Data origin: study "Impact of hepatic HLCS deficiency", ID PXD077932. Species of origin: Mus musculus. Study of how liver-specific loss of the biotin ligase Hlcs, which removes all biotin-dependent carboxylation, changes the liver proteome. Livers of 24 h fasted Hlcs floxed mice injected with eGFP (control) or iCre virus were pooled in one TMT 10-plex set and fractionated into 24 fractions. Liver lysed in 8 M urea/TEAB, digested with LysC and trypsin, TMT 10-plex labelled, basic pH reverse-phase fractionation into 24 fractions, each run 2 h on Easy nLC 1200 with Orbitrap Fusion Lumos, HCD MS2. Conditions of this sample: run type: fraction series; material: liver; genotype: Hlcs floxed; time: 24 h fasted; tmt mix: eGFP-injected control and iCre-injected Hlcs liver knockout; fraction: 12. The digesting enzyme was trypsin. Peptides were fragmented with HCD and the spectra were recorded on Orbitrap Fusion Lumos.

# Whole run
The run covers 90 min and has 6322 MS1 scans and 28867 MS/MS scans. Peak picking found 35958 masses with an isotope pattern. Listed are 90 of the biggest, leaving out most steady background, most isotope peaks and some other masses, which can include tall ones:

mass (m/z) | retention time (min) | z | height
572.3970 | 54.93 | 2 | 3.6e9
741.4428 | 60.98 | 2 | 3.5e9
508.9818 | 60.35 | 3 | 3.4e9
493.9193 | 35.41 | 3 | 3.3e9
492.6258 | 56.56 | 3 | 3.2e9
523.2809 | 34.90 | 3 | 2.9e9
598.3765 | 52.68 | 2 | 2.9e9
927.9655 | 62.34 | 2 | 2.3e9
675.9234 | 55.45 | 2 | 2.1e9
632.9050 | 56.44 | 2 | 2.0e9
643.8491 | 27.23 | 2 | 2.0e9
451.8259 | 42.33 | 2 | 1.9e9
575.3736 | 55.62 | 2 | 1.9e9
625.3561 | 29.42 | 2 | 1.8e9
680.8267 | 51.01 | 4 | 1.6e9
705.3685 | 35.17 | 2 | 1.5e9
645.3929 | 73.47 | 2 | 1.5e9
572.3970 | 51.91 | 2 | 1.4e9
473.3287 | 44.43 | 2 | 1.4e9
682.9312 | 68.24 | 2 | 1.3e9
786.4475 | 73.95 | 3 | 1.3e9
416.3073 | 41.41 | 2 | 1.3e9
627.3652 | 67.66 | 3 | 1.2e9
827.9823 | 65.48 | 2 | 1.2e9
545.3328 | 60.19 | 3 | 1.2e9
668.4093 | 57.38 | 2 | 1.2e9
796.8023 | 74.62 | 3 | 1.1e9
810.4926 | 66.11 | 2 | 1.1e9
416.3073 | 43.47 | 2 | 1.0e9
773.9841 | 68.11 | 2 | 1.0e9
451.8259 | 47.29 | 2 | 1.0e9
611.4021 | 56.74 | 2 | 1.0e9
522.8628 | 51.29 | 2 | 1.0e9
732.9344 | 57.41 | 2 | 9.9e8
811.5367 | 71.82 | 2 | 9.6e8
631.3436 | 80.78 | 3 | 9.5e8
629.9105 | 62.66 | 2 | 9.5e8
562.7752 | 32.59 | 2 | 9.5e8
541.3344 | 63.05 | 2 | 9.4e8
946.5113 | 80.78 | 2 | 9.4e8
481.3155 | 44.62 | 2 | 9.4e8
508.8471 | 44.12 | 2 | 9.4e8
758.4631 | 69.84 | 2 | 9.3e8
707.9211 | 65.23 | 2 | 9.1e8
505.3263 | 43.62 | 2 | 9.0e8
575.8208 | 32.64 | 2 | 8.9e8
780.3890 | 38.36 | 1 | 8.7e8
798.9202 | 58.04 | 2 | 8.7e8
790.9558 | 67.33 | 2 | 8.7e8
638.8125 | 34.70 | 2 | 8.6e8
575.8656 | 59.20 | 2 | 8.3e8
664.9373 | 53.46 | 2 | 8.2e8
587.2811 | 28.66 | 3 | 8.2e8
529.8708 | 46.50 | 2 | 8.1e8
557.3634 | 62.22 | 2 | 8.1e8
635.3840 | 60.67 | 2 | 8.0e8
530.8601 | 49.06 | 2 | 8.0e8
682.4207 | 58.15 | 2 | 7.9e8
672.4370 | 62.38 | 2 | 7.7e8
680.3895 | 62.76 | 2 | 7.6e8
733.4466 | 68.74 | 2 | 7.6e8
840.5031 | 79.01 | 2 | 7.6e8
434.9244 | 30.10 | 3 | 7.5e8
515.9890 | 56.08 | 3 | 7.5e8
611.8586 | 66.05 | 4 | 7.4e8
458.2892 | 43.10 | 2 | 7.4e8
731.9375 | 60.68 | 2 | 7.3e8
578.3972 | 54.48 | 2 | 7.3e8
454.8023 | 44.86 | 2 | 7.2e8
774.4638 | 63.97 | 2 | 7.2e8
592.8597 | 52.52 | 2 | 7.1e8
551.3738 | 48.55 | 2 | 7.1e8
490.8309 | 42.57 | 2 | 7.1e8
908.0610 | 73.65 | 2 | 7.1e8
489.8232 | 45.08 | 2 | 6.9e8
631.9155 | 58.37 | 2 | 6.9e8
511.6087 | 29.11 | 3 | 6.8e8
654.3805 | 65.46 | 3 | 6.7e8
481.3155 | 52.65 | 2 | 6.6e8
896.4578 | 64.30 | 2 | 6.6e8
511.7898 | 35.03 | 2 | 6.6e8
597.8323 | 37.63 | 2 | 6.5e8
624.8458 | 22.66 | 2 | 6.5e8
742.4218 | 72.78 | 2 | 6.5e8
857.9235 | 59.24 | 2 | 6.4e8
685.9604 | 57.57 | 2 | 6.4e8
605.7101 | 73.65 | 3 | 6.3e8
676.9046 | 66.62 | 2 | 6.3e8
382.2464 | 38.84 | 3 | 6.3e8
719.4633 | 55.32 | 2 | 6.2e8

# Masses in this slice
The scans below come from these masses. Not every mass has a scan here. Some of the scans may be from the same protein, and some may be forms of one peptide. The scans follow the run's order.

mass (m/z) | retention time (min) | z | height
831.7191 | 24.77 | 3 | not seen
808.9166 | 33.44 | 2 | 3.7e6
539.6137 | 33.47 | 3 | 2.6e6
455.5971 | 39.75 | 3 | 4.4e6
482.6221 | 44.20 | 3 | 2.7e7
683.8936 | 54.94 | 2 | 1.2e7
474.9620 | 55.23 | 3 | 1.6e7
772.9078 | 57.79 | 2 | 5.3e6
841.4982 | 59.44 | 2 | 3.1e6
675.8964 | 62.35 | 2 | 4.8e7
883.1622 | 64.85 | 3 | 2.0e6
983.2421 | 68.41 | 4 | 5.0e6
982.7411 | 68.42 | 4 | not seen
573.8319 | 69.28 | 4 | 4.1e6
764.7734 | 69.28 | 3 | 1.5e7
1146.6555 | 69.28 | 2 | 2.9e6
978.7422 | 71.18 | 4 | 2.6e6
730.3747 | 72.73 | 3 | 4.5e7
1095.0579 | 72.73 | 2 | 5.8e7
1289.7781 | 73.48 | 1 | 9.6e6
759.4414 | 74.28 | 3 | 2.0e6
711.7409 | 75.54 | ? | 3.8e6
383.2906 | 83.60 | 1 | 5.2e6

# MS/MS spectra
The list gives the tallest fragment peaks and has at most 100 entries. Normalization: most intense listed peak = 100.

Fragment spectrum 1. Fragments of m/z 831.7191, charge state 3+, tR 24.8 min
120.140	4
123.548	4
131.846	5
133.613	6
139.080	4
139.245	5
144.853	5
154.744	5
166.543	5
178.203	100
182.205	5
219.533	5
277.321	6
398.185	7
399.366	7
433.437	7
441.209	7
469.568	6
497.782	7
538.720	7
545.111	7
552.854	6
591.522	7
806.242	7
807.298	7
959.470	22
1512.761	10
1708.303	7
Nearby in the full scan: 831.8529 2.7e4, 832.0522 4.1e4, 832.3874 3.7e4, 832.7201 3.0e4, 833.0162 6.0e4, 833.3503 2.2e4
Labelled peaks: -
Candidate peptides: none found

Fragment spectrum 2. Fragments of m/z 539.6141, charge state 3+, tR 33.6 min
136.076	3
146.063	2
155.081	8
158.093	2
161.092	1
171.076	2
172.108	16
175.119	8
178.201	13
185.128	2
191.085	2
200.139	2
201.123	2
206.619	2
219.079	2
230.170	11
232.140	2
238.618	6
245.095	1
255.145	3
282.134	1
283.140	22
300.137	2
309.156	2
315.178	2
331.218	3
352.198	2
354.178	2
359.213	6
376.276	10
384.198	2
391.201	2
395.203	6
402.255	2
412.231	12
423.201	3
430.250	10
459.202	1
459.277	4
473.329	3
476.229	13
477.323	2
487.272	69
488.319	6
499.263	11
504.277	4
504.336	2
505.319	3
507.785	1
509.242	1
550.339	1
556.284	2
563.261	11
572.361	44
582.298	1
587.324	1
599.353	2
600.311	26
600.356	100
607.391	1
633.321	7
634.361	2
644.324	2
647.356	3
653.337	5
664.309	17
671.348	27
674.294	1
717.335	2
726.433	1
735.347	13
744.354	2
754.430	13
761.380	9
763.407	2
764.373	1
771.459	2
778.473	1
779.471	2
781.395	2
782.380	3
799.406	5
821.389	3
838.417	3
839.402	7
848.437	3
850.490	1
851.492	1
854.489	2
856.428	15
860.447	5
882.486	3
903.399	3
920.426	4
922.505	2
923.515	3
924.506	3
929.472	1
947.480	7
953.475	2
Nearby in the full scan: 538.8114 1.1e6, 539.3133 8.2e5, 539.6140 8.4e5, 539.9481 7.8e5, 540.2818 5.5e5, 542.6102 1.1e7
Labelled peaks: 175.119 is y1 +R, 232.140 is y2 +G, 476.229 is y4 +PM(+15.99), 238.618 is y4++, 563.261 is y5 +S, 282.134 is y5++, 664.309 is y6 +T, 735.347 is y7 +A, 920.426 is y9 +GQ, 509.242 is y10++ +P, 359.213 is b1 +(+229.16)-E, 430.250 is b2 +A, 487.272 is b3 +G, 600.356 is b4 +L, 754.430 is b6 +PG, 882.486 is b7 +Q, 158.093 is y1-NH3, 315.178 is y3-CH4SO, 412.231 is y4-CH4SO, 459.202 is y4-NH3, 206.619 is y4-CH4SO++, 499.263 is y5-CH4SO, 600.311 is y6-CH4SO, 671.348 is y7-CH4SO, 717.335 is y7-H2O, 799.406 is y8-CH4SO, 423.201 is y8-H2O++, 856.428 is y9-CH4SO, 903.399 is y9-NH3, 953.475 is y10-CH4SO, 331.218 is a1, 402.255 is a2, 459.277 is a3, 572.361 is a4, 726.433 is a6, 854.489 is a7, 155.081 is internal-PG, 245.095 is internal-PM(+15.99), 283.140 is internal-PGQ, 354.178 is internal-PGQA, 230.170 is tag ion
Candidate peptides: {"(+229.16)-EAGLPGQATSPM(+15.99)GR": "99%"}
Source protein: Atypical kinase COQ8A, mitochondrial (Coq8a, Q60936)

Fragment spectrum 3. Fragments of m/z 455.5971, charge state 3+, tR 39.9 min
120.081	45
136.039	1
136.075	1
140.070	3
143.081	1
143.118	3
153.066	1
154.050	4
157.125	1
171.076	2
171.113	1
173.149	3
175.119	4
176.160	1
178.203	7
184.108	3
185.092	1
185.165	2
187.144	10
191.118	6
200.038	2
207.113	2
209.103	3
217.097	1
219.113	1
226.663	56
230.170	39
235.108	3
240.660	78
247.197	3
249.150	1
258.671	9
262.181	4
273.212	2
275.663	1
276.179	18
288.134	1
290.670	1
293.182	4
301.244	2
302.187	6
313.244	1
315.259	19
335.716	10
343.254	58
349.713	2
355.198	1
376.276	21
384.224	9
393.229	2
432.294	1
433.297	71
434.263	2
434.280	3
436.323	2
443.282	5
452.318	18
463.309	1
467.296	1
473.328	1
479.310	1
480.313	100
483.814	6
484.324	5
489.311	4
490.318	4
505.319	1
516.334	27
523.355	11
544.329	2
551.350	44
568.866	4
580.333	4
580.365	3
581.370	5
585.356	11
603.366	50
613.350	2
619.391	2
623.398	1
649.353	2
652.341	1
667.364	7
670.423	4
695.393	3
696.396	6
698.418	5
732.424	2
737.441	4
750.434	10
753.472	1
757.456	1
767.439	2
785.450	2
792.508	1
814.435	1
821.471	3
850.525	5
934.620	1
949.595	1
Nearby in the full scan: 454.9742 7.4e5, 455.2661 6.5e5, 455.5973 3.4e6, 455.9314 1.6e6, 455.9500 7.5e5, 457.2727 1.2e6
Labelled peaks: 376.276 is y1 +K(+229.16), 433.297 is y2 +G, 580.333 is y3 +M(+15.99), 290.670 is y3++, 667.364 is y4 +S, 814.435 is y5 +F, 343.254 is b1 +(+229.16)-L, 480.313 is b2 +H, 240.660 is b2++, 551.350 is b3 +A, 276.179 is b3++, 698.418 is b4 +F, 349.713 is b4++, 785.450 is b5 +S, 393.229 is b5++, 516.334 is y3-CH4SO, 258.671 is y3-CH4SO++, 603.366 is y4-CH4SO, 649.353 is y4-H2O, 750.434 is y5-CH4SO, 821.471 is y6-CH4SO, 767.439 is b5-H2O, 384.224 is b5-H2O++, 315.259 is a1, 452.318 is a2, 523.355 is a3, 670.423 is a4, 757.456 is a5, 434.263 is precursor-CH4SO+++, 191.118 is internal-AF-CO, 207.113 is internal-FS-CO, 209.103 is internal-HA, 217.097 is internal-FS-H2O, 219.113 is internal-AF, 235.108 is internal-FS, 120.081 is immonium F, 230.170 is tag ion
Candidate peptides: {"(+229.16)-LHAFSM(+15.99)GK(+229.16)": "99%"}
Source protein: Mannose-binding protein A (Mbl1, P39039)

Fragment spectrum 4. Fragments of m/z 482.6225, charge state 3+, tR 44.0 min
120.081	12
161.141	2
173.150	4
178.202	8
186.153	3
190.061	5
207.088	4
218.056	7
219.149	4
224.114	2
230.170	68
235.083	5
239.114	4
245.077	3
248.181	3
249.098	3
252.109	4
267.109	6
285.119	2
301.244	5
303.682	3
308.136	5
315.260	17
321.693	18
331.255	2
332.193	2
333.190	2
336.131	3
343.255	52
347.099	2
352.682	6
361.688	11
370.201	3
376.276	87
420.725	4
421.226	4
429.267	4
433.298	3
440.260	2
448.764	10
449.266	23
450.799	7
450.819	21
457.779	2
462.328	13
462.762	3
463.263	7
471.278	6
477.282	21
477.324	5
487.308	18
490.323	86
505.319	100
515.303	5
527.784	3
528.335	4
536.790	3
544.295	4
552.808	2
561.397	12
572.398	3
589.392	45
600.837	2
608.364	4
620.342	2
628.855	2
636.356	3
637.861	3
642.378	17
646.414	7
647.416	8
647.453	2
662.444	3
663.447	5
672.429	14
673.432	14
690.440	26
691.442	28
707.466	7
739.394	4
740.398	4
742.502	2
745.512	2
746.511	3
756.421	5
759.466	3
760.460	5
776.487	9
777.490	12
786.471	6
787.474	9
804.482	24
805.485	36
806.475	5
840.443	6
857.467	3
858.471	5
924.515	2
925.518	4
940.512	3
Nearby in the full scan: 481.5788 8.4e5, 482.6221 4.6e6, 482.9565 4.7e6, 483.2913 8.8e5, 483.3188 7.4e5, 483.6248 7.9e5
Labelled peaks: 376.276 is y1 +K(+229.16), 505.319 is y2 +E, 642.378 is y3 +H, 321.693 is y3++, 756.421 is y4 +N, 857.467 is y5 +T, 343.255 is b1 +(+229.16)-L, 490.323 is b2 +F, 589.392 is b3 +V, 690.440 is b4 +T, 804.482 is b5 +N, 471.278 is b6++ +H, 487.308 is y2-H2O, 739.394 is y4-NH3, 370.201 is y4-NH3++, 840.443 is y5-NH3, 420.725 is y5-NH3++, 672.429 is b4-H2O, 786.471 is b5-H2O, 924.515 is b6-NH3, 462.762 is b6-NH3++, 315.260 is a1, 462.328 is a2, 561.397 is a3, 662.444 is a4, 776.487 is a5, 224.114 is internal-NH-CO, 239.114 is internal-HE-CO, 249.098 is internal-HE-H2O, 252.109 is internal-NH, 267.109 is internal-HE, 120.081 is immonium F, 230.170 is tag ion, 421.226 is y5-NH3++ iso1
Candidate peptides: {"(+229.16)-LFVTNHEK(+229.16)": "99%"}
Source protein: Mannose-binding protein A (Mbl1, P39039)

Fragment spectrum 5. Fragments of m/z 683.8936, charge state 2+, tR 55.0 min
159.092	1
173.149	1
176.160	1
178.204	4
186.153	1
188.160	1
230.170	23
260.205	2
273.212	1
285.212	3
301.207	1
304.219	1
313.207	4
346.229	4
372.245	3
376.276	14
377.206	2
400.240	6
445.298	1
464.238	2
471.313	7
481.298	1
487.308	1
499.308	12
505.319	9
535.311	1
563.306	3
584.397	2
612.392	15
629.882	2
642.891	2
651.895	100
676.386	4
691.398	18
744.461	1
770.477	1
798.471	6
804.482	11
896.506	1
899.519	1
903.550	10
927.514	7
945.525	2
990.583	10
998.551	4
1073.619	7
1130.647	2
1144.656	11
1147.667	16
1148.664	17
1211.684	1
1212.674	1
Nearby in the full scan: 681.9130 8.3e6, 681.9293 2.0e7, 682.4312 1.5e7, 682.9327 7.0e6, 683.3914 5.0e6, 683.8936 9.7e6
Labelled peaks: 376.276 is y1 +K(+229.16), 505.319 is y2 +E, 691.398 is y3 +W, 804.482 is y4 +I, 903.550 is y5 +V, 990.583 is y6 +S, 377.206 is b1 +(+229.16)-M(+15.99), 464.238 is b2 +S, 563.306 is b3 +V, 676.386 is b4 +I, 487.308 is y2-H2O, 400.240 is b2-CH4SO, 499.308 is b3-CH4SO, 612.392 is b4-CH4SO, 798.471 is b5-CH4SO, 927.514 is b6-CH4SO, 535.311 is a3, 651.895 is precursor-CH4SO++, 159.092 is immonium W, 230.170 is tag ion
Candidate peptides: {"(+229.16)-M(+15.99)SVIWEK(+229.16)": "99%"}
Source protein: Dihydropyrimidinase (Dpys, Q9EQF5)

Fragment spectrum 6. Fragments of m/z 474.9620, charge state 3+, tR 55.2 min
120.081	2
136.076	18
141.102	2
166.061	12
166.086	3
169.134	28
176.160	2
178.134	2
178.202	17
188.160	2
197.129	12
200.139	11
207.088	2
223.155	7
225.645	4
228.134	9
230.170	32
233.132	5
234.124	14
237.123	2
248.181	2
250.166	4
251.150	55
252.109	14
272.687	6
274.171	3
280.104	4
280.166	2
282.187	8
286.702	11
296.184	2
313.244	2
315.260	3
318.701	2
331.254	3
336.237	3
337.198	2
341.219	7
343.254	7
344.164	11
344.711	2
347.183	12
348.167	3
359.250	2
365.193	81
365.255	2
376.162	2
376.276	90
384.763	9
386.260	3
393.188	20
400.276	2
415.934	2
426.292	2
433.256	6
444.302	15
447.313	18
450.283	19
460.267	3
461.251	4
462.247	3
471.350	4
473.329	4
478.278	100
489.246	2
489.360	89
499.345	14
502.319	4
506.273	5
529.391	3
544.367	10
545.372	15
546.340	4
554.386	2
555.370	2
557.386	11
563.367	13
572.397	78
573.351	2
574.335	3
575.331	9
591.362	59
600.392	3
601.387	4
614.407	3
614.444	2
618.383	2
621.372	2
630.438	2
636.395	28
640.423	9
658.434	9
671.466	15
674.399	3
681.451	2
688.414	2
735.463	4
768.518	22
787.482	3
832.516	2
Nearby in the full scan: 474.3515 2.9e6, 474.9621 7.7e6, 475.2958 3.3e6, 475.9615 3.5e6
Labelled peaks: 376.276 is y1 +K(+229.16), 489.360 is y2 +L, 636.395 is y3 +M(+15.99), 318.701 is y3++, 735.463 is y4 +V, 832.516 is y5 +P, 251.150 is b2 +IH, 365.193 is b3 +N, 478.278 is b4 +L, 591.362 is b5 +I, 296.184 is b5++, 688.414 is b6 +P, 344.711 is b6++, 787.482 is b7 +V, 359.250 is y1-NH3, 471.350 is y2-H2O, 572.397 is y3-CH4SO, 618.383 is y3-H2O, 286.702 is y3-CH4SO++, 671.466 is y4-CH4SO, 768.518 is y5-CH4SO, 347.183 is b3-H2O, 348.167 is b3-NH3, 460.267 is b4-H2O, 461.251 is b4-NH3, 573.351 is b5-H2O, 574.335 is b5-NH3, 223.155 is a2, 337.198 is a3, 450.283 is a4, 563.367 is a5, 169.134 is internal-PV-CO, 197.129 is internal-PV, 200.139 is internal-NL-CO, 228.134 is internal-NL, 252.109 is internal-HN, 341.219 is internal-NLI, 344.164 is internal-PVM(+15.99), 230.170 is tag ion
Candidate peptides: {"IHNLIPVM(+15.99)LK(+229.16)": "99%"}
Source protein: Atypical kinase COQ8A, mitochondrial (Coq8a, Q60936)

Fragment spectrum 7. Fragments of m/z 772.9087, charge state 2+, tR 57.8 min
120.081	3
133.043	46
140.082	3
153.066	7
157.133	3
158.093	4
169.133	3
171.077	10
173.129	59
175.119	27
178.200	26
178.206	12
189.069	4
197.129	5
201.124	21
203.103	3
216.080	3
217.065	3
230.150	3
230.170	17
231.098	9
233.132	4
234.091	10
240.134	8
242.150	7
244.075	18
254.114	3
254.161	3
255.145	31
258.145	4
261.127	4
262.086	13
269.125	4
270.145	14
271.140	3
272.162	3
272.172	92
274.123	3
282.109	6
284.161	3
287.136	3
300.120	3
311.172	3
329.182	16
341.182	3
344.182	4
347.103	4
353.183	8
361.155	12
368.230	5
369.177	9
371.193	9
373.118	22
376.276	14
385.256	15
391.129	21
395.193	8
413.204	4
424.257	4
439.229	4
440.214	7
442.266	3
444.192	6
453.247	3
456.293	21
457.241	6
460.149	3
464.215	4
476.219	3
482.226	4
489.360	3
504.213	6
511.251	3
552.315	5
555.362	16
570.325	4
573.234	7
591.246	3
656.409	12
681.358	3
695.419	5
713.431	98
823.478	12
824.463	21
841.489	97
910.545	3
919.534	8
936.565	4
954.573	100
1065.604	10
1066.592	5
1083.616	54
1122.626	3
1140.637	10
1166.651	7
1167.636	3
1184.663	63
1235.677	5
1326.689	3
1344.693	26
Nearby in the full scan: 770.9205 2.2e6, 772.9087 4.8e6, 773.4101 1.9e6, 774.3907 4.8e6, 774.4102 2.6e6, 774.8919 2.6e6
Labelled peaks: 175.119 is y1 +R, 272.172 is y2 +P, 385.256 is y3 +I, 456.293 is y4 +A, 555.362 is y5 +V, 656.409 is y6 +T, 713.431 is y7 +G, 841.489 is y8 +Q, 954.573 is y9 +L, 1083.616 is y10 +E, 1184.663 is y11 +T, 1344.693 is y12 +C(+57.02), 201.124 is b2 +SL, 361.155 is b3 +C(+57.02), 591.246 is b5 +TE, 158.093 is y1-NH3, 254.161 is y2-H2O, 255.145 is y2-NH3, 368.230 is y3-NH3, 695.419 is y7-H2O, 823.478 is y8-H2O, 824.463 is y8-NH3, 936.565 is y9-H2O, 1065.604 is y10-H2O, 1066.592 is y10-NH3, 1166.651 is y11-H2O, 1167.636 is y11-NH3, 1326.689 is y12-H2O, 444.192 is b4-H2O, 573.234 is b5-H2O, 173.129 is a2, 203.103 is internal-TE-CO, 231.098 is internal-TE, 234.091 is internal-C(+57.02)T-CO, 240.134 is internal-GTV-H2O, 242.150 is internal-LQ, 244.075 is internal-C(+57.02)T-H2O, 258.145 is internal-GTV, 262.086 is internal-C(+57.02)T, 269.125 is internal-QGT-H2O, 272.162 is internal-TVA, 274.123 is internal-LC(+57.02), 287.136 is internal-QGT, 329.182 is internal-GTVA, 344.182 is internal-TEL, 353.183 is internal-ELQ-H2O, 371.193 is internal-ELQ, 373.118 is internal-C(+57.02)TE-H2O, 391.129 is internal-C(+57.02)TE, 504.213 is internal-LC(+57.02)TE, 133.043 is immonium C(cam)
Candidate peptides: {"SLC(+57.02)TELQGTVAIPR": "99%"}
Source protein: Mannose-binding protein A (Mbl1, P39039)

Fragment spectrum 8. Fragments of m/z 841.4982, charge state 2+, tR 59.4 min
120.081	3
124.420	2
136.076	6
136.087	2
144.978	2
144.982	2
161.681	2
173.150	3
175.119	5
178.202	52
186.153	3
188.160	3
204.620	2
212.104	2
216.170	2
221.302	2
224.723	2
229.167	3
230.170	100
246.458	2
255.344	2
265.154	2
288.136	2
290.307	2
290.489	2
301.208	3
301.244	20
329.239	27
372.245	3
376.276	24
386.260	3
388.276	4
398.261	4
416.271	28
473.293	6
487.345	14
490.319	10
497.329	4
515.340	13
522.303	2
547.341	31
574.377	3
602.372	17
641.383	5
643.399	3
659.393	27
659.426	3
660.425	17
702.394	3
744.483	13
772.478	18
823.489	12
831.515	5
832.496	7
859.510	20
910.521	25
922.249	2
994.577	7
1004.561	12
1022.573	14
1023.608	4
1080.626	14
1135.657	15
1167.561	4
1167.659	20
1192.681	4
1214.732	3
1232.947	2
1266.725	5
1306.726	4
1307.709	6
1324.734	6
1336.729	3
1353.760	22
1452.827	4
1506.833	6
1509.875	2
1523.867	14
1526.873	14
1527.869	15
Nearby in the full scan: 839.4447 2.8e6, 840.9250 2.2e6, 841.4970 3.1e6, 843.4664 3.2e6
Labelled peaks: 376.276 is y1 +K(+229.16), 490.319 is y2 +N, 547.341 is y3 +G, 660.425 is y4 +L, 823.489 is y5 +Y, 910.521 is y6 +S, 1023.608 is y7 +I, 1080.626 is y8 +G, 1167.659 is y9 +S, 1266.725 is y10 +V, 1353.760 is y11 +S, 329.239 is b1 +(+229.16)-V, 416.271 is b2 +S, 515.340 is b3 +V, 602.372 is b4 +S, 659.393 is b5 +G, 772.478 is b6 +I, 859.510 is b7 +S, 1022.573 is b8 +Y, 1135.657 is b9 +L, 1192.681 is b10 +G, 1306.726 is b11 +N, 473.293 is y2-NH3, 643.399 is y4-NH3, 1336.729 is y11-NH3, 398.261 is b2-H2O, 497.329 is b3-H2O, 641.383 is b5-H2O, 1004.561 is b8-H2O, 301.244 is a1, 388.276 is a2, 487.345 is a3, 574.377 is a4, 744.483 is a6, 831.515 is a7, 994.577 is a8, 832.496 is precursor-H2O++, 136.076 is immonium Y, 230.170 is tag ion
Candidate peptides: {"(+229.16)-VSVSGISYLGNK(+229.16)": "99%"}
Source protein: Protein-glucosylgalactosylhydroxylysine glucosidase (Pgghg, Q8BP56)

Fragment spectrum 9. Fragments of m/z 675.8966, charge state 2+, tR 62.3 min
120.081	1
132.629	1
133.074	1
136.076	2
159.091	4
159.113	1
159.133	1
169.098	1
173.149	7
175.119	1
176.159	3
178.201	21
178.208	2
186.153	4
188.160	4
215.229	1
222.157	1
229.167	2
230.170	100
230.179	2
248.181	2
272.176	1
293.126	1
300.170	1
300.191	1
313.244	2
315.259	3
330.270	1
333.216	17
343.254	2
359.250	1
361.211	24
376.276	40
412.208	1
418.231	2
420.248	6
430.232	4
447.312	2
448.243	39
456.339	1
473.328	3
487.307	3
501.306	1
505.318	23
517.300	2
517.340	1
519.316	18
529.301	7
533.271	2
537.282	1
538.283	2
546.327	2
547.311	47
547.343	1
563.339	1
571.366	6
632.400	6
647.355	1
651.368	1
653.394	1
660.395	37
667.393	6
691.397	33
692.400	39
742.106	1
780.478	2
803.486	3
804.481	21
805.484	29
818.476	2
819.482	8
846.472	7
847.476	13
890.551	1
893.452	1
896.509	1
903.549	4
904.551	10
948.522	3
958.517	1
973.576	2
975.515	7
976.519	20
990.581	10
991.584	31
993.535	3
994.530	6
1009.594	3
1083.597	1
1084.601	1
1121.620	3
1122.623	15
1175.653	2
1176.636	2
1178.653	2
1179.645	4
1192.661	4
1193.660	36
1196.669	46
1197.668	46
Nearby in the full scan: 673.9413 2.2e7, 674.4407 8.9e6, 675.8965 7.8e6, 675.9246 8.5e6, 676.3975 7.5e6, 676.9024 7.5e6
Relative to scan 5, the neutral mass is about 15.99 Da lighter. The peaks in common include scan 5's y1, y2, y3, y4, y5 and y6. Moved by the same mass: scan 5's b1 to 361.211, b2 to 448.243, b3 to 547.311, b4 to 660.395.
Labelled peaks: 376.276 is y1 +K(+229.16), 505.318 is y2 +E, 691.397 is y3 +W, 804.481 is y4 +I, 903.549 is y5 +V, 990.581 is y6 +S, 361.211 is b1 +(+229.16)-M, 448.243 is b2 +S, 547.311 is b3 +V, 660.395 is b4 +I, 846.472 is b5 +W, 975.515 is b6 +E, 359.250 is y1-NH3, 487.307 is y2-H2O, 430.232 is b2-H2O, 529.301 is b3-H2O, 333.216 is a1, 420.248 is a2, 519.316 is a3, 632.400 is a4, 818.476 is a5, 300.191 is internal-SVI, 159.091 is immonium W, 230.170 is tag ion
Candidate peptides: {"(+229.16)-MSVIWEK(+229.16)": "99%"}
Source protein: Dihydropyrimidinase (Dpys, Q9EQF5)

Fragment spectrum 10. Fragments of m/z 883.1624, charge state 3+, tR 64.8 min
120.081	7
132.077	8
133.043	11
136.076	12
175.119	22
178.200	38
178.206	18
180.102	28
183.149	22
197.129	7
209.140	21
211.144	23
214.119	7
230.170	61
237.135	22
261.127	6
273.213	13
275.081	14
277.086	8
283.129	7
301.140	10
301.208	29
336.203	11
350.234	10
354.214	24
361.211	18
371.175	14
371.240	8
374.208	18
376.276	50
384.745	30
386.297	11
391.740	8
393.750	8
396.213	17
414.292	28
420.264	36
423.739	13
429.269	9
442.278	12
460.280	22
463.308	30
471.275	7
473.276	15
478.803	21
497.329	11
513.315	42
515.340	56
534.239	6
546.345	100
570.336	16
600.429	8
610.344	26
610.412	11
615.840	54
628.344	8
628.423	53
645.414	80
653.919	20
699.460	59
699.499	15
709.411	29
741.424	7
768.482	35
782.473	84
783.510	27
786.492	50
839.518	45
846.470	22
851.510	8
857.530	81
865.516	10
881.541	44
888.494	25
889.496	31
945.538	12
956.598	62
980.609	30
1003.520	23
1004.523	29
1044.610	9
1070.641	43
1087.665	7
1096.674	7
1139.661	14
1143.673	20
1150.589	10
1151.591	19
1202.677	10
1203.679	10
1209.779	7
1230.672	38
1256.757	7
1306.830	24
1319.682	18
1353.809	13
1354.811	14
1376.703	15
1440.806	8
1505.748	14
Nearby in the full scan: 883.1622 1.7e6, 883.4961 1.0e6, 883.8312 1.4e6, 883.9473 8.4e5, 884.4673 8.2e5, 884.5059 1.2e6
Labelled peaks: 376.276 is y1 +K(+229.16), 463.308 is y2 +S, 610.344 is y3 +M(+15.99), 709.411 is y4 +V, 846.470 is y5 +H, 423.739 is y5++, 945.538 is y6 +V, 473.276 is y6++, 1044.610 is y7 +V, 301.208 is b1 +(+229.16)-A, 414.292 is b2 +I, 515.340 is b3 +T, 628.423 is b4 +I, 699.460 is b5 +A, 786.492 is b6 +S, 857.530 is b7 +A, 956.598 is b8 +V, 1070.641 is b9 +N, 1230.672 is b10 +C(+57.02), 1440.806 is b12 +PL, 546.345 is y3-CH4SO, 645.414 is y4-CH4SO, 782.473 is y5-CH4SO, 391.740 is y5-CH4SO++, 881.541 is y6-CH4SO, 980.609 is y7-CH4SO, 1143.673 is y8-CH4SO, 1256.757 is y9-CH4SO, 1353.809 is y10-CH4SO, 497.329 is b3-H2O, 610.412 is b4-H2O, 768.482 is b6-H2O, 839.518 is b7-H2O, 273.213 is a1, 386.297 is a2, 600.429 is a4, 1202.677 is a10, 336.203 is internal-VVH, 371.175 is internal-C(+57.02)PL, 374.208 is internal-PLY, 534.239 is internal-C(+57.02)PLY, 133.043 is immonium C(cam), 136.076 is immonium Y, 230.170 is tag ion, 1203.679 is a10 iso1, 1354.811 is y10-CH4SO iso1
Candidate peptides: {"(+229.16)-AITIASAVNC(+57.02)PLYVVHVM(+15.99)SK(+229.16)": "99%"}
Source protein: Dihydropyrimidinase (Dpys, Q9EQF5)

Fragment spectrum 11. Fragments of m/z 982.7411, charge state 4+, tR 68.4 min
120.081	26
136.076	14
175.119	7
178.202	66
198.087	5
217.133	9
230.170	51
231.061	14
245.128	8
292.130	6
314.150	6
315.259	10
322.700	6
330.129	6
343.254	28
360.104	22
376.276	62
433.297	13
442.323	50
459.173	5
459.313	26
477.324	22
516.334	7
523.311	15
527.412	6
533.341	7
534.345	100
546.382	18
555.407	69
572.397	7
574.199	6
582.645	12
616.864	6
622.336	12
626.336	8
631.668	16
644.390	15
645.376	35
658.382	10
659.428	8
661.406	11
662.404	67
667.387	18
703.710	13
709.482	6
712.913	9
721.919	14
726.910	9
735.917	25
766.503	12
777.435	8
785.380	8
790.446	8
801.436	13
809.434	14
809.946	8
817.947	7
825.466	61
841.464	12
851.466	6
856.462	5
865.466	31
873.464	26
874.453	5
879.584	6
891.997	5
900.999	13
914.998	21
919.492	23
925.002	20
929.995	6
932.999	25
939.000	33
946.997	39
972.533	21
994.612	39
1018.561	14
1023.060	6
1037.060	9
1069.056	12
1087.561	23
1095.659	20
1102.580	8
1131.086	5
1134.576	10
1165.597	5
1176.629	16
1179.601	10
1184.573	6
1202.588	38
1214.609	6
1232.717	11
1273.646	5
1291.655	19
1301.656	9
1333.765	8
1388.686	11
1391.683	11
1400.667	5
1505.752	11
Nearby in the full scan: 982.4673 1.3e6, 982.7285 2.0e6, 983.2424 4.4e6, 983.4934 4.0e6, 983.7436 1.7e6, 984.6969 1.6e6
Labelled peaks: 376.276 is y1 +K(+229.16), 477.324 is y2 +T, 534.345 is y3 +G, 662.404 is y4 +Q, 825.466 is y5 +Y, 972.533 is y6 +F, 1087.561 is y7 +D, 1202.588 is y8 +D, 1301.656 is y9 +V, 1388.686 is y10 +S, 343.254 is b1 +(+229.16)-L, 442.323 is b2 +V, 555.407 is b3 +L, 709.482 is b5 +PG, 766.503 is b6 +G, 879.584 is b7 +I, 994.612 is b8 +D, 1095.659 is b9 +T, 1232.717 is b10 +H, 616.864 is b10++, 1333.765 is b11 +T, 667.387 is b11++, 735.917 is b12++ +H, 809.434 is b13++ +M(+15.99), 873.464 is b14++ +Q, 582.645 is b14+++, 946.997 is b15++ +F, 631.668 is b15+++, 1069.056 is b17++ +PF, 1134.576 is b18++ +M, 459.313 is y2-H2O, 516.334 is y3-H2O, 644.390 is y4-H2O, 645.376 is y4-NH3, 322.700 is y4-H2O++, 1184.573 is y8-H2O, 658.382 is b11-H2O++, 726.910 is b12-H2O++, 315.259 is a1, 527.412 is a3, 217.133 is internal-FP-CO, 231.061 is internal-DD, 245.128 is internal-FP, 292.130 is internal-YQ, 330.129 is internal-VDD, 120.081 is immonium F, 136.076 is immonium Y, 230.170 is tag ion
Candidate peptides: {"(+229.16)-LVLPGGIDTHTHM(+15.99)QFPFMGSQSVDDFYQGTK(+229.16)": "90%", "(+229.16)-LVLPGGIDTHTHMQFPFM(+15.99)GSQSVDDFYQGTK(+229.16)": "5%"}
Positional isomers that this scan does not fully resolve.
Source protein: Dihydropyrimidinase (Dpys, Q9EQF5)

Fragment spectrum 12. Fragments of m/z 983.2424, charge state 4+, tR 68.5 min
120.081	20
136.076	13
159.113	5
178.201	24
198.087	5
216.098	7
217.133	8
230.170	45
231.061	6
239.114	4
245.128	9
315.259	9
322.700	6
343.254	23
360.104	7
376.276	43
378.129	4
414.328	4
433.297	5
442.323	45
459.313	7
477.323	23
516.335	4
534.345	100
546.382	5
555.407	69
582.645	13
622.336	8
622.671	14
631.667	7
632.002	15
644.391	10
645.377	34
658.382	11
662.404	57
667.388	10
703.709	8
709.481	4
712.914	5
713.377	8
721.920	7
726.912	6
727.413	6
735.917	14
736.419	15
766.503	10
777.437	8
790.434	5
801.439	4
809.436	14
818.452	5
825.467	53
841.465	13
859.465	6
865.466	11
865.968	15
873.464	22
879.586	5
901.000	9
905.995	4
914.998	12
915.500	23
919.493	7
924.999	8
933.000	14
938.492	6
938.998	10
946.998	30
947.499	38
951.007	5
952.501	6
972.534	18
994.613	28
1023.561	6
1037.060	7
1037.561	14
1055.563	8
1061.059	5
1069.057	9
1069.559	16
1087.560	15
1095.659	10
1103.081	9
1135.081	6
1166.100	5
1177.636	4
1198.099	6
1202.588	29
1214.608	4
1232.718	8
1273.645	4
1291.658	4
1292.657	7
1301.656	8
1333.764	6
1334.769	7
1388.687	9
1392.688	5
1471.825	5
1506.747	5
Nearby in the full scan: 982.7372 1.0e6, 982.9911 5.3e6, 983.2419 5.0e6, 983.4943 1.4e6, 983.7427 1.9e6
Labelled peaks: 376.276 is y1 +K(+229.16), 477.323 is y2 +T, 534.345 is y3 +G, 662.404 is y4 +Q, 825.467 is y5 +Y, 972.534 is y6 +F, 1087.560 is y7 +D, 1202.588 is y8 +D, 1301.656 is y9 +V, 1388.687 is y10 +S, 343.254 is b1 +(+229.16)-L, 442.323 is b2 +V, 555.407 is b3 +L, 709.481 is b5 +PG, 766.503 is b6 +G, 879.586 is b7 +I, 994.613 is b8 +D, 1095.659 is b9 +T, 1232.718 is b10 +H, 1333.764 is b11 +T, 667.388 is b11++, 735.917 is b12++ +H, 809.436 is b13++ +M(+15.99), 873.464 is b14++ +Q, 582.645 is b14+++, 946.998 is b15++ +F, 631.667 is b15+++, 1069.057 is b17++ +PF, 459.313 is y2-H2O, 516.335 is y3-H2O, 644.391 is y4-H2O, 645.377 is y4-NH3, 322.700 is y4-H2O++, 1069.559 is y7-H2O, 658.382 is b11-H2O++, 726.912 is b12-H2O++, 938.492 is b15-NH3++, 1198.099 is b20-NH3++, 315.259 is a1, 414.328 is a2, 198.087 is internal-SQ-H2O, 216.098 is internal-SQ, 217.133 is internal-FP-CO, 231.061 is internal-DD, 239.114 is internal-TH, 245.128 is internal-FP, 378.129 is internal-DDF, 120.081 is immonium F, 136.076 is immonium Y, 230.170 is tag ion, 632.002 is b15+++ iso1, 727.413 is b12-H2O++ iso1, 736.419 is b12++ iso1, 938.998 is b15-NH3++ iso1, 947.499 is b15++ iso1, 1334.769 is b11 iso1
Candidate peptides: {"(+229.16)-LVLPGGIDTHTHM(+15.99)QFPFMGSQSVDDFYQGTK(+229.16) with an M+2 precursor": "95%"}
Source protein: Dihydropyrimidinase (Dpys, Q9EQF5)

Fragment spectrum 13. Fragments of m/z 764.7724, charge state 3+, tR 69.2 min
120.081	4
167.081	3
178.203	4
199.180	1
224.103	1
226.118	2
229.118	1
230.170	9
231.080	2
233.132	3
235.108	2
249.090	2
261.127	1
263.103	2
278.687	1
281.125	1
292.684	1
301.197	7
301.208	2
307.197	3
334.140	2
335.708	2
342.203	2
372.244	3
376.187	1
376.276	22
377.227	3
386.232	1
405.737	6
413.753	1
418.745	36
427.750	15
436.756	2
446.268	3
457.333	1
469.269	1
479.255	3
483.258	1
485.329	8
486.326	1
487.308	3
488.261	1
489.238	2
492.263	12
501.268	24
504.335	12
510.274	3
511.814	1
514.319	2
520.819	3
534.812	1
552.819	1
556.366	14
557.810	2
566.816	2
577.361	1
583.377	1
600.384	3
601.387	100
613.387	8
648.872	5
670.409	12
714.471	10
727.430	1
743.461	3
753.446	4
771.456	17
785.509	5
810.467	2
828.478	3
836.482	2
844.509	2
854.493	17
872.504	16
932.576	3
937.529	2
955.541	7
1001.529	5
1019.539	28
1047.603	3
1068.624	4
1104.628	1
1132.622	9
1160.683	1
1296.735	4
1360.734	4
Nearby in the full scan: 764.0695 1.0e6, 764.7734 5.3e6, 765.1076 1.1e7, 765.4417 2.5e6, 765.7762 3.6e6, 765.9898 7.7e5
Labelled peaks: 376.276 is y1 +K(+229.16), 504.335 is y2 +Q, 601.387 is y3 +P, 301.197 is y3++, 714.471 is y4 +I, 785.509 is y5 +A, 932.576 is y6 +F, 1047.603 is y7 +D, 1160.683 is y8 +I, 301.208 is b1 +(+229.16)-A, 372.244 is b2 +A, 485.329 is b3 +L, 556.366 is b4 +A, 613.387 is b5 +G, 670.409 is b6 +G, 771.456 is b7 +T, 872.504 is b8 +T, 1019.539 is b9 +M(+15.99), 1132.622 is b10 +I, 1360.734 is b12 +ID, 486.326 is y2-H2O, 487.308 is y2-NH3, 583.377 is y3-H2O, 292.684 is y3-NH3++, 753.446 is b7-H2O, 854.493 is b8-H2O, 955.541 is b9-CH4SO, 1001.529 is b9-H2O, 1068.624 is b10-CH4SO, 1296.735 is b12-CH4SO, 457.333 is a3, 743.461 is a7, 844.509 is a8, 1104.628 is a10, 226.118 is internal-PQ, 229.118 is internal-ID, 231.080 is internal-TM(+15.99)-H2O, 233.132 is internal-M(+15.99)I-CO, 235.108 is internal-DF-CO, 249.090 is internal-TM(+15.99), 261.127 is internal-M(+15.99)I, 263.103 is internal-DF, 334.140 is internal-DFA, 342.203 is internal-IID, 376.187 is internal-IDF, 489.238 is internal-M(+15.99)IID, 120.081 is immonium F, 230.170 is tag ion
Candidate peptides: {"(+229.16)-AALAGGTTM(+15.99)IIDFAIPQK(+229.16)": "99%"}
Source protein: Dihydropyrimidinase (Dpys, Q9EQF5)

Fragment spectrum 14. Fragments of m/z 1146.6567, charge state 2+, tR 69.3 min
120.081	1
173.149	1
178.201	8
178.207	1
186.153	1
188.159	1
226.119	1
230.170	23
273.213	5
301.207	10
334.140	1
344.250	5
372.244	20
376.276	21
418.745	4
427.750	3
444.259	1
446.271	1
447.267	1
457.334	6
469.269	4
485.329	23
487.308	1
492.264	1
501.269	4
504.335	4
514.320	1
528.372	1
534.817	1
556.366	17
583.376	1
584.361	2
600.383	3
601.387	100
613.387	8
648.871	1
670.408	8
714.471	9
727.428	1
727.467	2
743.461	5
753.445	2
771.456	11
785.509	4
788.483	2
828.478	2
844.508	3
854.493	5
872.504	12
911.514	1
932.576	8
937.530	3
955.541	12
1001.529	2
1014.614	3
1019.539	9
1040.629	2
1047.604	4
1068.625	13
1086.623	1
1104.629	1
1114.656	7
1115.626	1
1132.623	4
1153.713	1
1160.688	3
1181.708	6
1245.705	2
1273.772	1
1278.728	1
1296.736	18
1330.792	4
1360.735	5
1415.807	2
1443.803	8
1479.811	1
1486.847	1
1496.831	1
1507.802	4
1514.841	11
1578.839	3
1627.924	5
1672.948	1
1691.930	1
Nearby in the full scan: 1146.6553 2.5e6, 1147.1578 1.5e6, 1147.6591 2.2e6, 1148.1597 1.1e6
The same neutral mass as scan 13, at another charge and at about the same time. Recurring here: scan 13's y1, y2, y3, y4, y5, y6, y7 and y8.
Labelled peaks: 376.276 is y1 +K(+229.16), 504.335 is y2 +Q, 601.387 is y3 +P, 714.471 is y4 +I, 785.509 is y5 +A, 932.576 is y6 +F, 1047.604 is y7 +D, 1160.688 is y8 +I, 1273.772 is y9 +I, 301.207 is b1 +(+229.16)-A, 372.244 is b2 +A, 485.329 is b3 +L, 556.366 is b4 +A, 613.387 is b5 +G, 670.408 is b6 +G, 771.456 is b7 +T, 872.504 is b8 +T, 1019.539 is b9 +M(+15.99), 1132.623 is b10 +I, 1245.705 is b11 +I, 1360.735 is b12 +D, 1507.802 is b13 +F, 1578.839 is b14 +A, 1691.930 is b15 +I, 487.308 is y2-NH3, 583.376 is y3-H2O, 584.361 is y3-NH3, 1672.948 is y14-CH4SO, 753.445 is b7-H2O, 854.493 is b8-H2O, 955.541 is b9-CH4SO, 1001.529 is b9-H2O, 1068.625 is b10-CH4SO, 1181.708 is b11-CH4SO, 1296.736 is b12-CH4SO, 1443.803 is b13-CH4SO, 1514.841 is b14-CH4SO, 1627.924 is b15-CH4SO, 273.213 is a1, 344.250 is a2, 457.334 is a3, 528.372 is a4, 743.461 is a7, 844.508 is a8, 1104.629 is a10, 1479.811 is a13, 1114.656 is precursor-CH4SO++, 226.119 is internal-PQ, 334.140 is internal-DFA, 120.081 is immonium F, 230.170 is tag ion
Candidate peptides: {"(+229.16)-AALAGGTTM(+15.99)IIDFAIPQK(+229.16)": "99%"}
Source protein: Dihydropyrimidinase (Dpys, Q9EQF5)

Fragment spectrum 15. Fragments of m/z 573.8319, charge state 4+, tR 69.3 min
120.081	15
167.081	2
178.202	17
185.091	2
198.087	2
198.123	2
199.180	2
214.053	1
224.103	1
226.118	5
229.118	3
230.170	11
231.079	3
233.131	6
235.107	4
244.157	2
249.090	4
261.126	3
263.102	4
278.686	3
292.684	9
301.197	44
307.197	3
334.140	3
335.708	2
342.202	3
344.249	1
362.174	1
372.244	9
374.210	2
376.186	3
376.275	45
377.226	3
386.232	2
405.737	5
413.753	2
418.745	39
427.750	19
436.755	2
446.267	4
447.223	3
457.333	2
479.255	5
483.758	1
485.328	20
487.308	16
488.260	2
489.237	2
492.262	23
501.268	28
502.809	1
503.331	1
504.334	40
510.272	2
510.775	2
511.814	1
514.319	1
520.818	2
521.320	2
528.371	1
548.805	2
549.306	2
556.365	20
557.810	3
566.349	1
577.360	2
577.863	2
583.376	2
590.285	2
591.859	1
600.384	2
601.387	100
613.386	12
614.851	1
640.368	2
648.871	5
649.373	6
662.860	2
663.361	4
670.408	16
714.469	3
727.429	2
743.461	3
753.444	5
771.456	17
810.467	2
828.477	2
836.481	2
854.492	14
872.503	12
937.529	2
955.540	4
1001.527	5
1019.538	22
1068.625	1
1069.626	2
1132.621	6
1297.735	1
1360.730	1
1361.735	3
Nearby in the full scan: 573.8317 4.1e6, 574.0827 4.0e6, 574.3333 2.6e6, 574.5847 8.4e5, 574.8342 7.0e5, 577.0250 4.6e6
The same neutral mass as scan 14, at another charge and at about the same time. Recurring here: scan 14's b8, b9, b10, b12, y1, y2, y3 and y4.
Labelled peaks: 376.275 is y1 +K(+229.16), 504.334 is y2 +Q, 601.387 is y3 +P, 301.197 is y3++, 714.469 is y4 +I, 372.244 is b2 +(+229.16)-AA, 485.328 is b3 +L, 556.365 is b4 +A, 613.386 is b5 +G, 670.408 is b6 +G, 771.456 is b7 +T, 872.503 is b8 +T, 1019.538 is b9 +M(+15.99), 1132.621 is b10 +I, 1360.730 is b12 +ID, 487.308 is y2-NH3, 244.157 is y2-NH3++, 583.376 is y3-H2O, 292.684 is y3-NH3++, 753.444 is b7-H2O, 854.492 is b8-H2O, 955.540 is b9-CH4SO, 1001.527 is b9-H2O, 1068.625 is b10-CH4SO, 344.249 is a2, 457.333 is a3, 528.371 is a4, 743.461 is a7, 198.123 is internal-PQ-CO, 226.118 is internal-PQ, 229.118 is internal-ID, 231.079 is internal-TM(+15.99)-H2O, 233.131 is internal-M(+15.99)I-CO, 235.107 is internal-DF-CO, 249.090 is internal-TM(+15.99), 261.126 is internal-M(+15.99)I, 263.102 is internal-DF, 334.140 is internal-DFA, 342.202 is internal-IID, 362.174 is internal-TM(+15.99)I, 374.210 is internal-M(+15.99)II, 376.186 is internal-IDF, 447.223 is internal-IDFA, 489.237 is internal-M(+15.99)IID, 120.081 is immonium F, 230.170 is tag ion, 1069.626 is b10-CH4SO iso1
Candidate peptides: {"(+229.16)-AALAGGTTM(+15.99)IIDFAIPQK(+229.16)": "99%"}
Source protein: Dihydropyrimidinase (Dpys, Q9EQF5)

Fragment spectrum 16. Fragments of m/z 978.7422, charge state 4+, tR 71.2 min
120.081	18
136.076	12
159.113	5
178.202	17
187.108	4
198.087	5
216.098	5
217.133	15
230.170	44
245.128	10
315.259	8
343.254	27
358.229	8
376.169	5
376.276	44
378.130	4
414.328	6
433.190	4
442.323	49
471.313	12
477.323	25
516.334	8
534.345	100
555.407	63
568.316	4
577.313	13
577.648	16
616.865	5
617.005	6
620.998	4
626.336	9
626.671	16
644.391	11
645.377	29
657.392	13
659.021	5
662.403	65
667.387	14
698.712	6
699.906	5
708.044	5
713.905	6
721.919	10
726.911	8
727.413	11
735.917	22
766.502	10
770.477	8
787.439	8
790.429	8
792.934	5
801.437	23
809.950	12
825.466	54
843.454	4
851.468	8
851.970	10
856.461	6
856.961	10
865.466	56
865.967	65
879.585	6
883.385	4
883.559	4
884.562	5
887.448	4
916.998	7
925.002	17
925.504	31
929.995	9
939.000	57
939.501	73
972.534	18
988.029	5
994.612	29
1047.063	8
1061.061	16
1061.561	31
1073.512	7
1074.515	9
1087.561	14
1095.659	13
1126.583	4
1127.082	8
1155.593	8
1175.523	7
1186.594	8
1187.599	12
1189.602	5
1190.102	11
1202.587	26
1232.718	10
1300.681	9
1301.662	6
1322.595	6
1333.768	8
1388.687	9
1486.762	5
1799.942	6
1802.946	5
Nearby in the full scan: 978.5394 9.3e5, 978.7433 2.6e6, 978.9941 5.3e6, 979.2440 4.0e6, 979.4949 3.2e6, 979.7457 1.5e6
Compared with scan 11, this peptide measures about 16.00 Da lighter. The peaks in common include scan 11's y3, y4, y5, y6, y7, y8, y9 and y10. Shifted by that mass, divided by the ion's charge: that scan's b13++ to 801.437, b14++ to 865.466, b14+++ to 577.313, b15++ to 939.000, b15+++ to 626.336.
Labelled peaks: 376.276 is y1 +K(+229.16), 477.323 is y2 +T, 534.345 is y3 +G, 662.403 is y4 +Q, 825.466 is y5 +Y, 972.534 is y6 +F, 1087.561 is y7 +D, 1202.587 is y8 +D, 1301.662 is y9 +V, 1388.687 is y10 +S, 343.254 is b1 +(+229.16)-L, 442.323 is b2 +V, 555.407 is b3 +L, 766.502 is b6 +PGG, 879.585 is b7 +I, 994.612 is b8 +D, 1095.659 is b9 +T, 1232.718 is b10 +H, 616.865 is b10++, 1333.768 is b11 +T, 667.387 is b11++, 735.917 is b12++ +H, 801.437 is b13++ +M, 865.466 is b14++ +Q, 577.313 is b14+++, 939.000 is b15++ +F, 626.336 is b15+++, 1061.061 is b17++ +PF, 1126.583 is b18++ +M, 516.334 is y3-H2O, 644.391 is y4-H2O, 645.377 is y4-NH3, 726.911 is b12-H2O++, 856.461 is b14-H2O++, 856.961 is b14-NH3++, 929.995 is b15-H2O++, 1189.602 is b20-H2O++, 1190.102 is b20-NH3++, 315.259 is a1, 414.328 is a2, 159.113 is internal-SV-CO, 187.108 is internal-SV, 198.087 is internal-SQ-H2O, 216.098 is internal-SQ, 217.133 is internal-FP-CO, 245.128 is internal-FP, 376.169 is internal-PFM, 378.130 is internal-DDF, 433.190 is internal-PFMG, 120.081 is immonium F, 136.076 is immonium Y, 230.170 is tag ion, 577.648 is b14+++ iso1, 626.671 is b15+++ iso1, 727.413 is b12-H2O++ iso1, 865.967 is b14++ iso1, 939.501 is b15++ iso1, 1061.561 is b17++ iso1, 1127.082 is b18++ iso1
Candidate peptides: {"(+229.16)-LVLPGGIDTHTHMQFPFMGSQSVDDFYQGTK(+229.16)": "99%"}
Source protein: Dihydropyrimidinase (Dpys, Q9EQF5)
Another precursor seems to contribute: (+229.16)-GALWILGEYC(+57.02)STK(+229.16), 2+, precursor 978.54. Ions: 358.229 is b2, 471.313 is b3, 657.392 is b4, 770.477 is b5, 883.559 is b6, 887.448 is y5, 1073.512 is y7, 1186.594 is y8

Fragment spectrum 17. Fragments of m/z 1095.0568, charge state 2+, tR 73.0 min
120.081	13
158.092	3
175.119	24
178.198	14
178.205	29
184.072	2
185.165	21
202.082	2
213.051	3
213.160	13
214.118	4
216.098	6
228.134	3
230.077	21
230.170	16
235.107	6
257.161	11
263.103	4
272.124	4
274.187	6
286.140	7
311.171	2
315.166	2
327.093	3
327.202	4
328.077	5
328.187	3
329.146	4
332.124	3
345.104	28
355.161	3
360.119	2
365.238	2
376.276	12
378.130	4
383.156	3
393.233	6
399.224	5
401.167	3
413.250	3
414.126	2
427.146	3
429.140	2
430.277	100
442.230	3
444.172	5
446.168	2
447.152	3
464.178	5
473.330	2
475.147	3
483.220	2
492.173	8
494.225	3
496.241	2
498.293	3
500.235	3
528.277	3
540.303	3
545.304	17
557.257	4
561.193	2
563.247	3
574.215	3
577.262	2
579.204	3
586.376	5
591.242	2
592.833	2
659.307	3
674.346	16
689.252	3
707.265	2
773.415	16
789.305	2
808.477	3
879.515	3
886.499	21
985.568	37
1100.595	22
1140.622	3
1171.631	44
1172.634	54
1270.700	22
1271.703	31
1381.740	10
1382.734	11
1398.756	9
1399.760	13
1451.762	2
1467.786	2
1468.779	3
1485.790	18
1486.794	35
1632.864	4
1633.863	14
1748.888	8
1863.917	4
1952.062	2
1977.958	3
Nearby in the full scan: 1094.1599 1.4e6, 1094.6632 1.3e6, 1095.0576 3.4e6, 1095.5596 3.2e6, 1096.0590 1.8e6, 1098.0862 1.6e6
Labelled peaks: 175.119 is y1 +R, 274.187 is y2 +V, 430.277 is y4 +GV, 545.304 is y5 +D, 674.346 is y6 +E, 773.415 is y7 +V, 886.499 is y8 +L, 985.568 is y9 +V, 1100.595 is y10 +D, 1171.631 is y11 +A, 1270.700 is y12 +V, 1398.756 is y13 +Q, 1485.790 is y14 +S, 1632.864 is y15 +F, 213.160 is b2 +IV, 327.202 is b3 +N, 442.230 is b4 +D, 557.257 is b5 +D, 158.092 is y1-NH3, 257.161 is y2-NH3, 413.250 is y4-NH3, 528.277 is y5-NH3, 1381.740 is y13-NH3, 1467.786 is y14-H2O, 185.165 is a2, 202.082 is internal-ND-CO, 214.118 is internal-VN, 216.098 is internal-SQ, 228.134 is internal-QV, 230.077 is internal-ND, 235.107 is internal-FS, 263.103 is internal-DF, 272.124 is internal-DGV, 286.140 is internal-VAD, 315.166 is internal-SQV, 328.187 is internal-DVL, 329.146 is internal-VND, 345.104 is internal-NDD, 378.130 is internal-DDF, 399.224 is internal-ADVL, 401.167 is internal-VEDG, 444.172 is internal-VNDD, 492.173 is internal-NDDF, 120.081 is immonium F, 1172.634 is y11 iso1, 1271.703 is y12 iso1, 1382.734 is y13-NH3 iso1, 1399.760 is y13 iso1, 1468.779 is y14-H2O iso1
Candidate peptides: {"IVNDDFSQVADVLVEDGVVR": "99%"}
Source protein: Dihydropyrimidinase (Dpys, Q9EQF5)

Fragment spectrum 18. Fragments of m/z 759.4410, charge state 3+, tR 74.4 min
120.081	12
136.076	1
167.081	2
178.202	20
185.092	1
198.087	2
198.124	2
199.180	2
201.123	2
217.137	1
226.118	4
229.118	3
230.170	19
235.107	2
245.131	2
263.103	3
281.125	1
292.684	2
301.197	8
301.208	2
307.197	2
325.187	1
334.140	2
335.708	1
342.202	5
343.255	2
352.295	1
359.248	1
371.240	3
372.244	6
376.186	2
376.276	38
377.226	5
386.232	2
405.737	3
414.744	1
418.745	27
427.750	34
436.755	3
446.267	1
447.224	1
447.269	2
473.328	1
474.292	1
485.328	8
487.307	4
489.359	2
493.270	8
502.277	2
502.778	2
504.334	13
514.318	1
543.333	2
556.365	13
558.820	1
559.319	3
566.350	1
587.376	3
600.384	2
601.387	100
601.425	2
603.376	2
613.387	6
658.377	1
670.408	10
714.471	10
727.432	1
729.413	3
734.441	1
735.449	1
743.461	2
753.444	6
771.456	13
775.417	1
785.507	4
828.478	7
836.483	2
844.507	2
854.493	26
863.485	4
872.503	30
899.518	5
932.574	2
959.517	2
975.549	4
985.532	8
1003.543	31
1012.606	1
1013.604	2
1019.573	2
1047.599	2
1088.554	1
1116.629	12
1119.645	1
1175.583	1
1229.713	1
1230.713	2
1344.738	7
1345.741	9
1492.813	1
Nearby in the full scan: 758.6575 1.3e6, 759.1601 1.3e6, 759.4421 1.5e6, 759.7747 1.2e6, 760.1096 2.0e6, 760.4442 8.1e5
Compared with scan 13, the neutral mass is about 15.99 Da lighter. Shared peaks include scan 13's y1, y2, y3, y3++, y4, y5, y6 and y7. Shifted by that mass: scan 13's b9 to 1003.543, b10 to 1116.629, b12 to 1344.738.
Labelled peaks: 376.276 is y1 +K(+229.16), 504.334 is y2 +Q, 601.387 is y3 +P, 301.197 is y3++, 714.471 is y4 +I, 785.507 is y5 +A, 932.574 is y6 +F, 1047.599 is y7 +D, 301.208 is b1 +(+229.16)-A, 372.244 is b2 +A, 485.328 is b3 +L, 556.365 is b4 +A, 613.387 is b5 +G, 670.408 is b6 +G, 771.456 is b7 +T, 872.503 is b8 +T, 1003.543 is b9 +M, 1116.629 is b10 +I, 1229.713 is b11 +I, 1344.738 is b12 +D, 359.248 is y1-NH3, 487.307 is y2-NH3, 292.684 is y3-NH3++, 854.493 is b8-H2O, 985.532 is b9-H2O, 743.461 is a7, 844.507 is a8, 975.549 is a9, 198.124 is internal-PQ-CO, 201.123 is internal-ID-CO, 217.137 is internal-MI-CO, 226.118 is internal-PQ, 229.118 is internal-ID, 235.107 is internal-DF-CO, 245.131 is internal-MI, 263.103 is internal-DF, 334.140 is internal-TTM, 342.202 is internal-IID, 376.186 is internal-IDF, 447.224 is internal-TTMI, 120.081 is immonium F, 230.170 is tag ion, 1345.741 is b12 iso1
Candidate peptides: {"(+229.16)-AALAGGTTMIIDFAIPQK(+229.16)": "99%"}
Source protein: Dihydropyrimidinase (Dpys, Q9EQF5)

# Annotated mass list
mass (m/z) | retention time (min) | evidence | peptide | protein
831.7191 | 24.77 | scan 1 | unknown | -
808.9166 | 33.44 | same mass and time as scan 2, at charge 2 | (+229.16)-EAGLPGQATSPM(+15.99)GR | Coq8a
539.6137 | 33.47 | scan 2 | (+229.16)-EAGLPGQATSPM(+15.99)GR | Coq8a
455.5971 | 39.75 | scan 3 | (+229.16)-LHAFSM(+15.99)GK(+229.16) | Mbl1
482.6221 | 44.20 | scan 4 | (+229.16)-LFVTNHEK(+229.16) | Mbl1
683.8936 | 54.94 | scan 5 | (+229.16)-M(+15.99)SVIWEK(+229.16) | Dpys
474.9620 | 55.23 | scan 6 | IHNLIPVM(+15.99)LK(+229.16) | Coq8a
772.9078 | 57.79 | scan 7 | SLC(+57.02)TELQGTVAIPR | Mbl1
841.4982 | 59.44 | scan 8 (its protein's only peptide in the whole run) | (+229.16)-VSVSGISYLGNK(+229.16) | Pgghg (rests on one peptide)
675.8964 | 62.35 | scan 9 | (+229.16)-MSVIWEK(+229.16) | Dpys
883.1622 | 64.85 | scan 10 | (+229.16)-AITIASAVNC(+57.02)PLYVVHVM(+15.99)SK(+229.16) | Dpys
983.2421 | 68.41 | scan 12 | (+229.16)-LVLPGGIDTHTHM(+15.99)QFPFMGSQSVDDFYQGTK(+229.16) with an M+2 precursor | Dpys
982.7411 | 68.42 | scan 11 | (+229.16)-LVLPGGIDTHTHM(+15.99)QFPFMGSQSVDDFYQGTK(+229.16) (site uncertain) | Dpys
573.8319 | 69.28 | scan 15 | (+229.16)-AALAGGTTM(+15.99)IIDFAIPQK(+229.16) | Dpys
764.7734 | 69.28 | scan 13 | (+229.16)-AALAGGTTM(+15.99)IIDFAIPQK(+229.16) | Dpys
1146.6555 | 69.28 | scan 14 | (+229.16)-AALAGGTTM(+15.99)IIDFAIPQK(+229.16) | Dpys
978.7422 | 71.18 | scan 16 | (+229.16)-LVLPGGIDTHTHMQFPFMGSQSVDDFYQGTK(+229.16) | Dpys
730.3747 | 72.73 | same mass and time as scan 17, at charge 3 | IVNDDFSQVADVLVEDGVVR | Dpys
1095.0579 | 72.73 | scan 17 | IVNDDFSQVADVLVEDGVVR | Dpys
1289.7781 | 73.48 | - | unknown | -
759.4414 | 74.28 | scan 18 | (+229.16)-AALAGGTTMIIDFAIPQK(+229.16) | Dpys
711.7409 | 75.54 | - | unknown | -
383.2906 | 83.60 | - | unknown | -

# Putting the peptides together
- Scans 2 and 6: 2 peptides of Atypical kinase COQ8A, mitochondrial (Coq8a, Q60936). These scans cover residues 124-137 and 584-593 of its 645 residues.
- Scans 3, 4 and 7: 3 peptides of Mannose-binding protein A (Mbl1, P39039). These scans cover residues 116-123, 129-136 and 144-157 of its 239 residues.
- Scans 5, 9, 10, 11, 12, 13, 14, 15, 16, 17 and 18: 5 peptides of Dihydropyrimidinase (Dpys, Q9EQF5). These scans cover residues 14-33, 58-106, 233-252 and 356-362 of its 519 residues.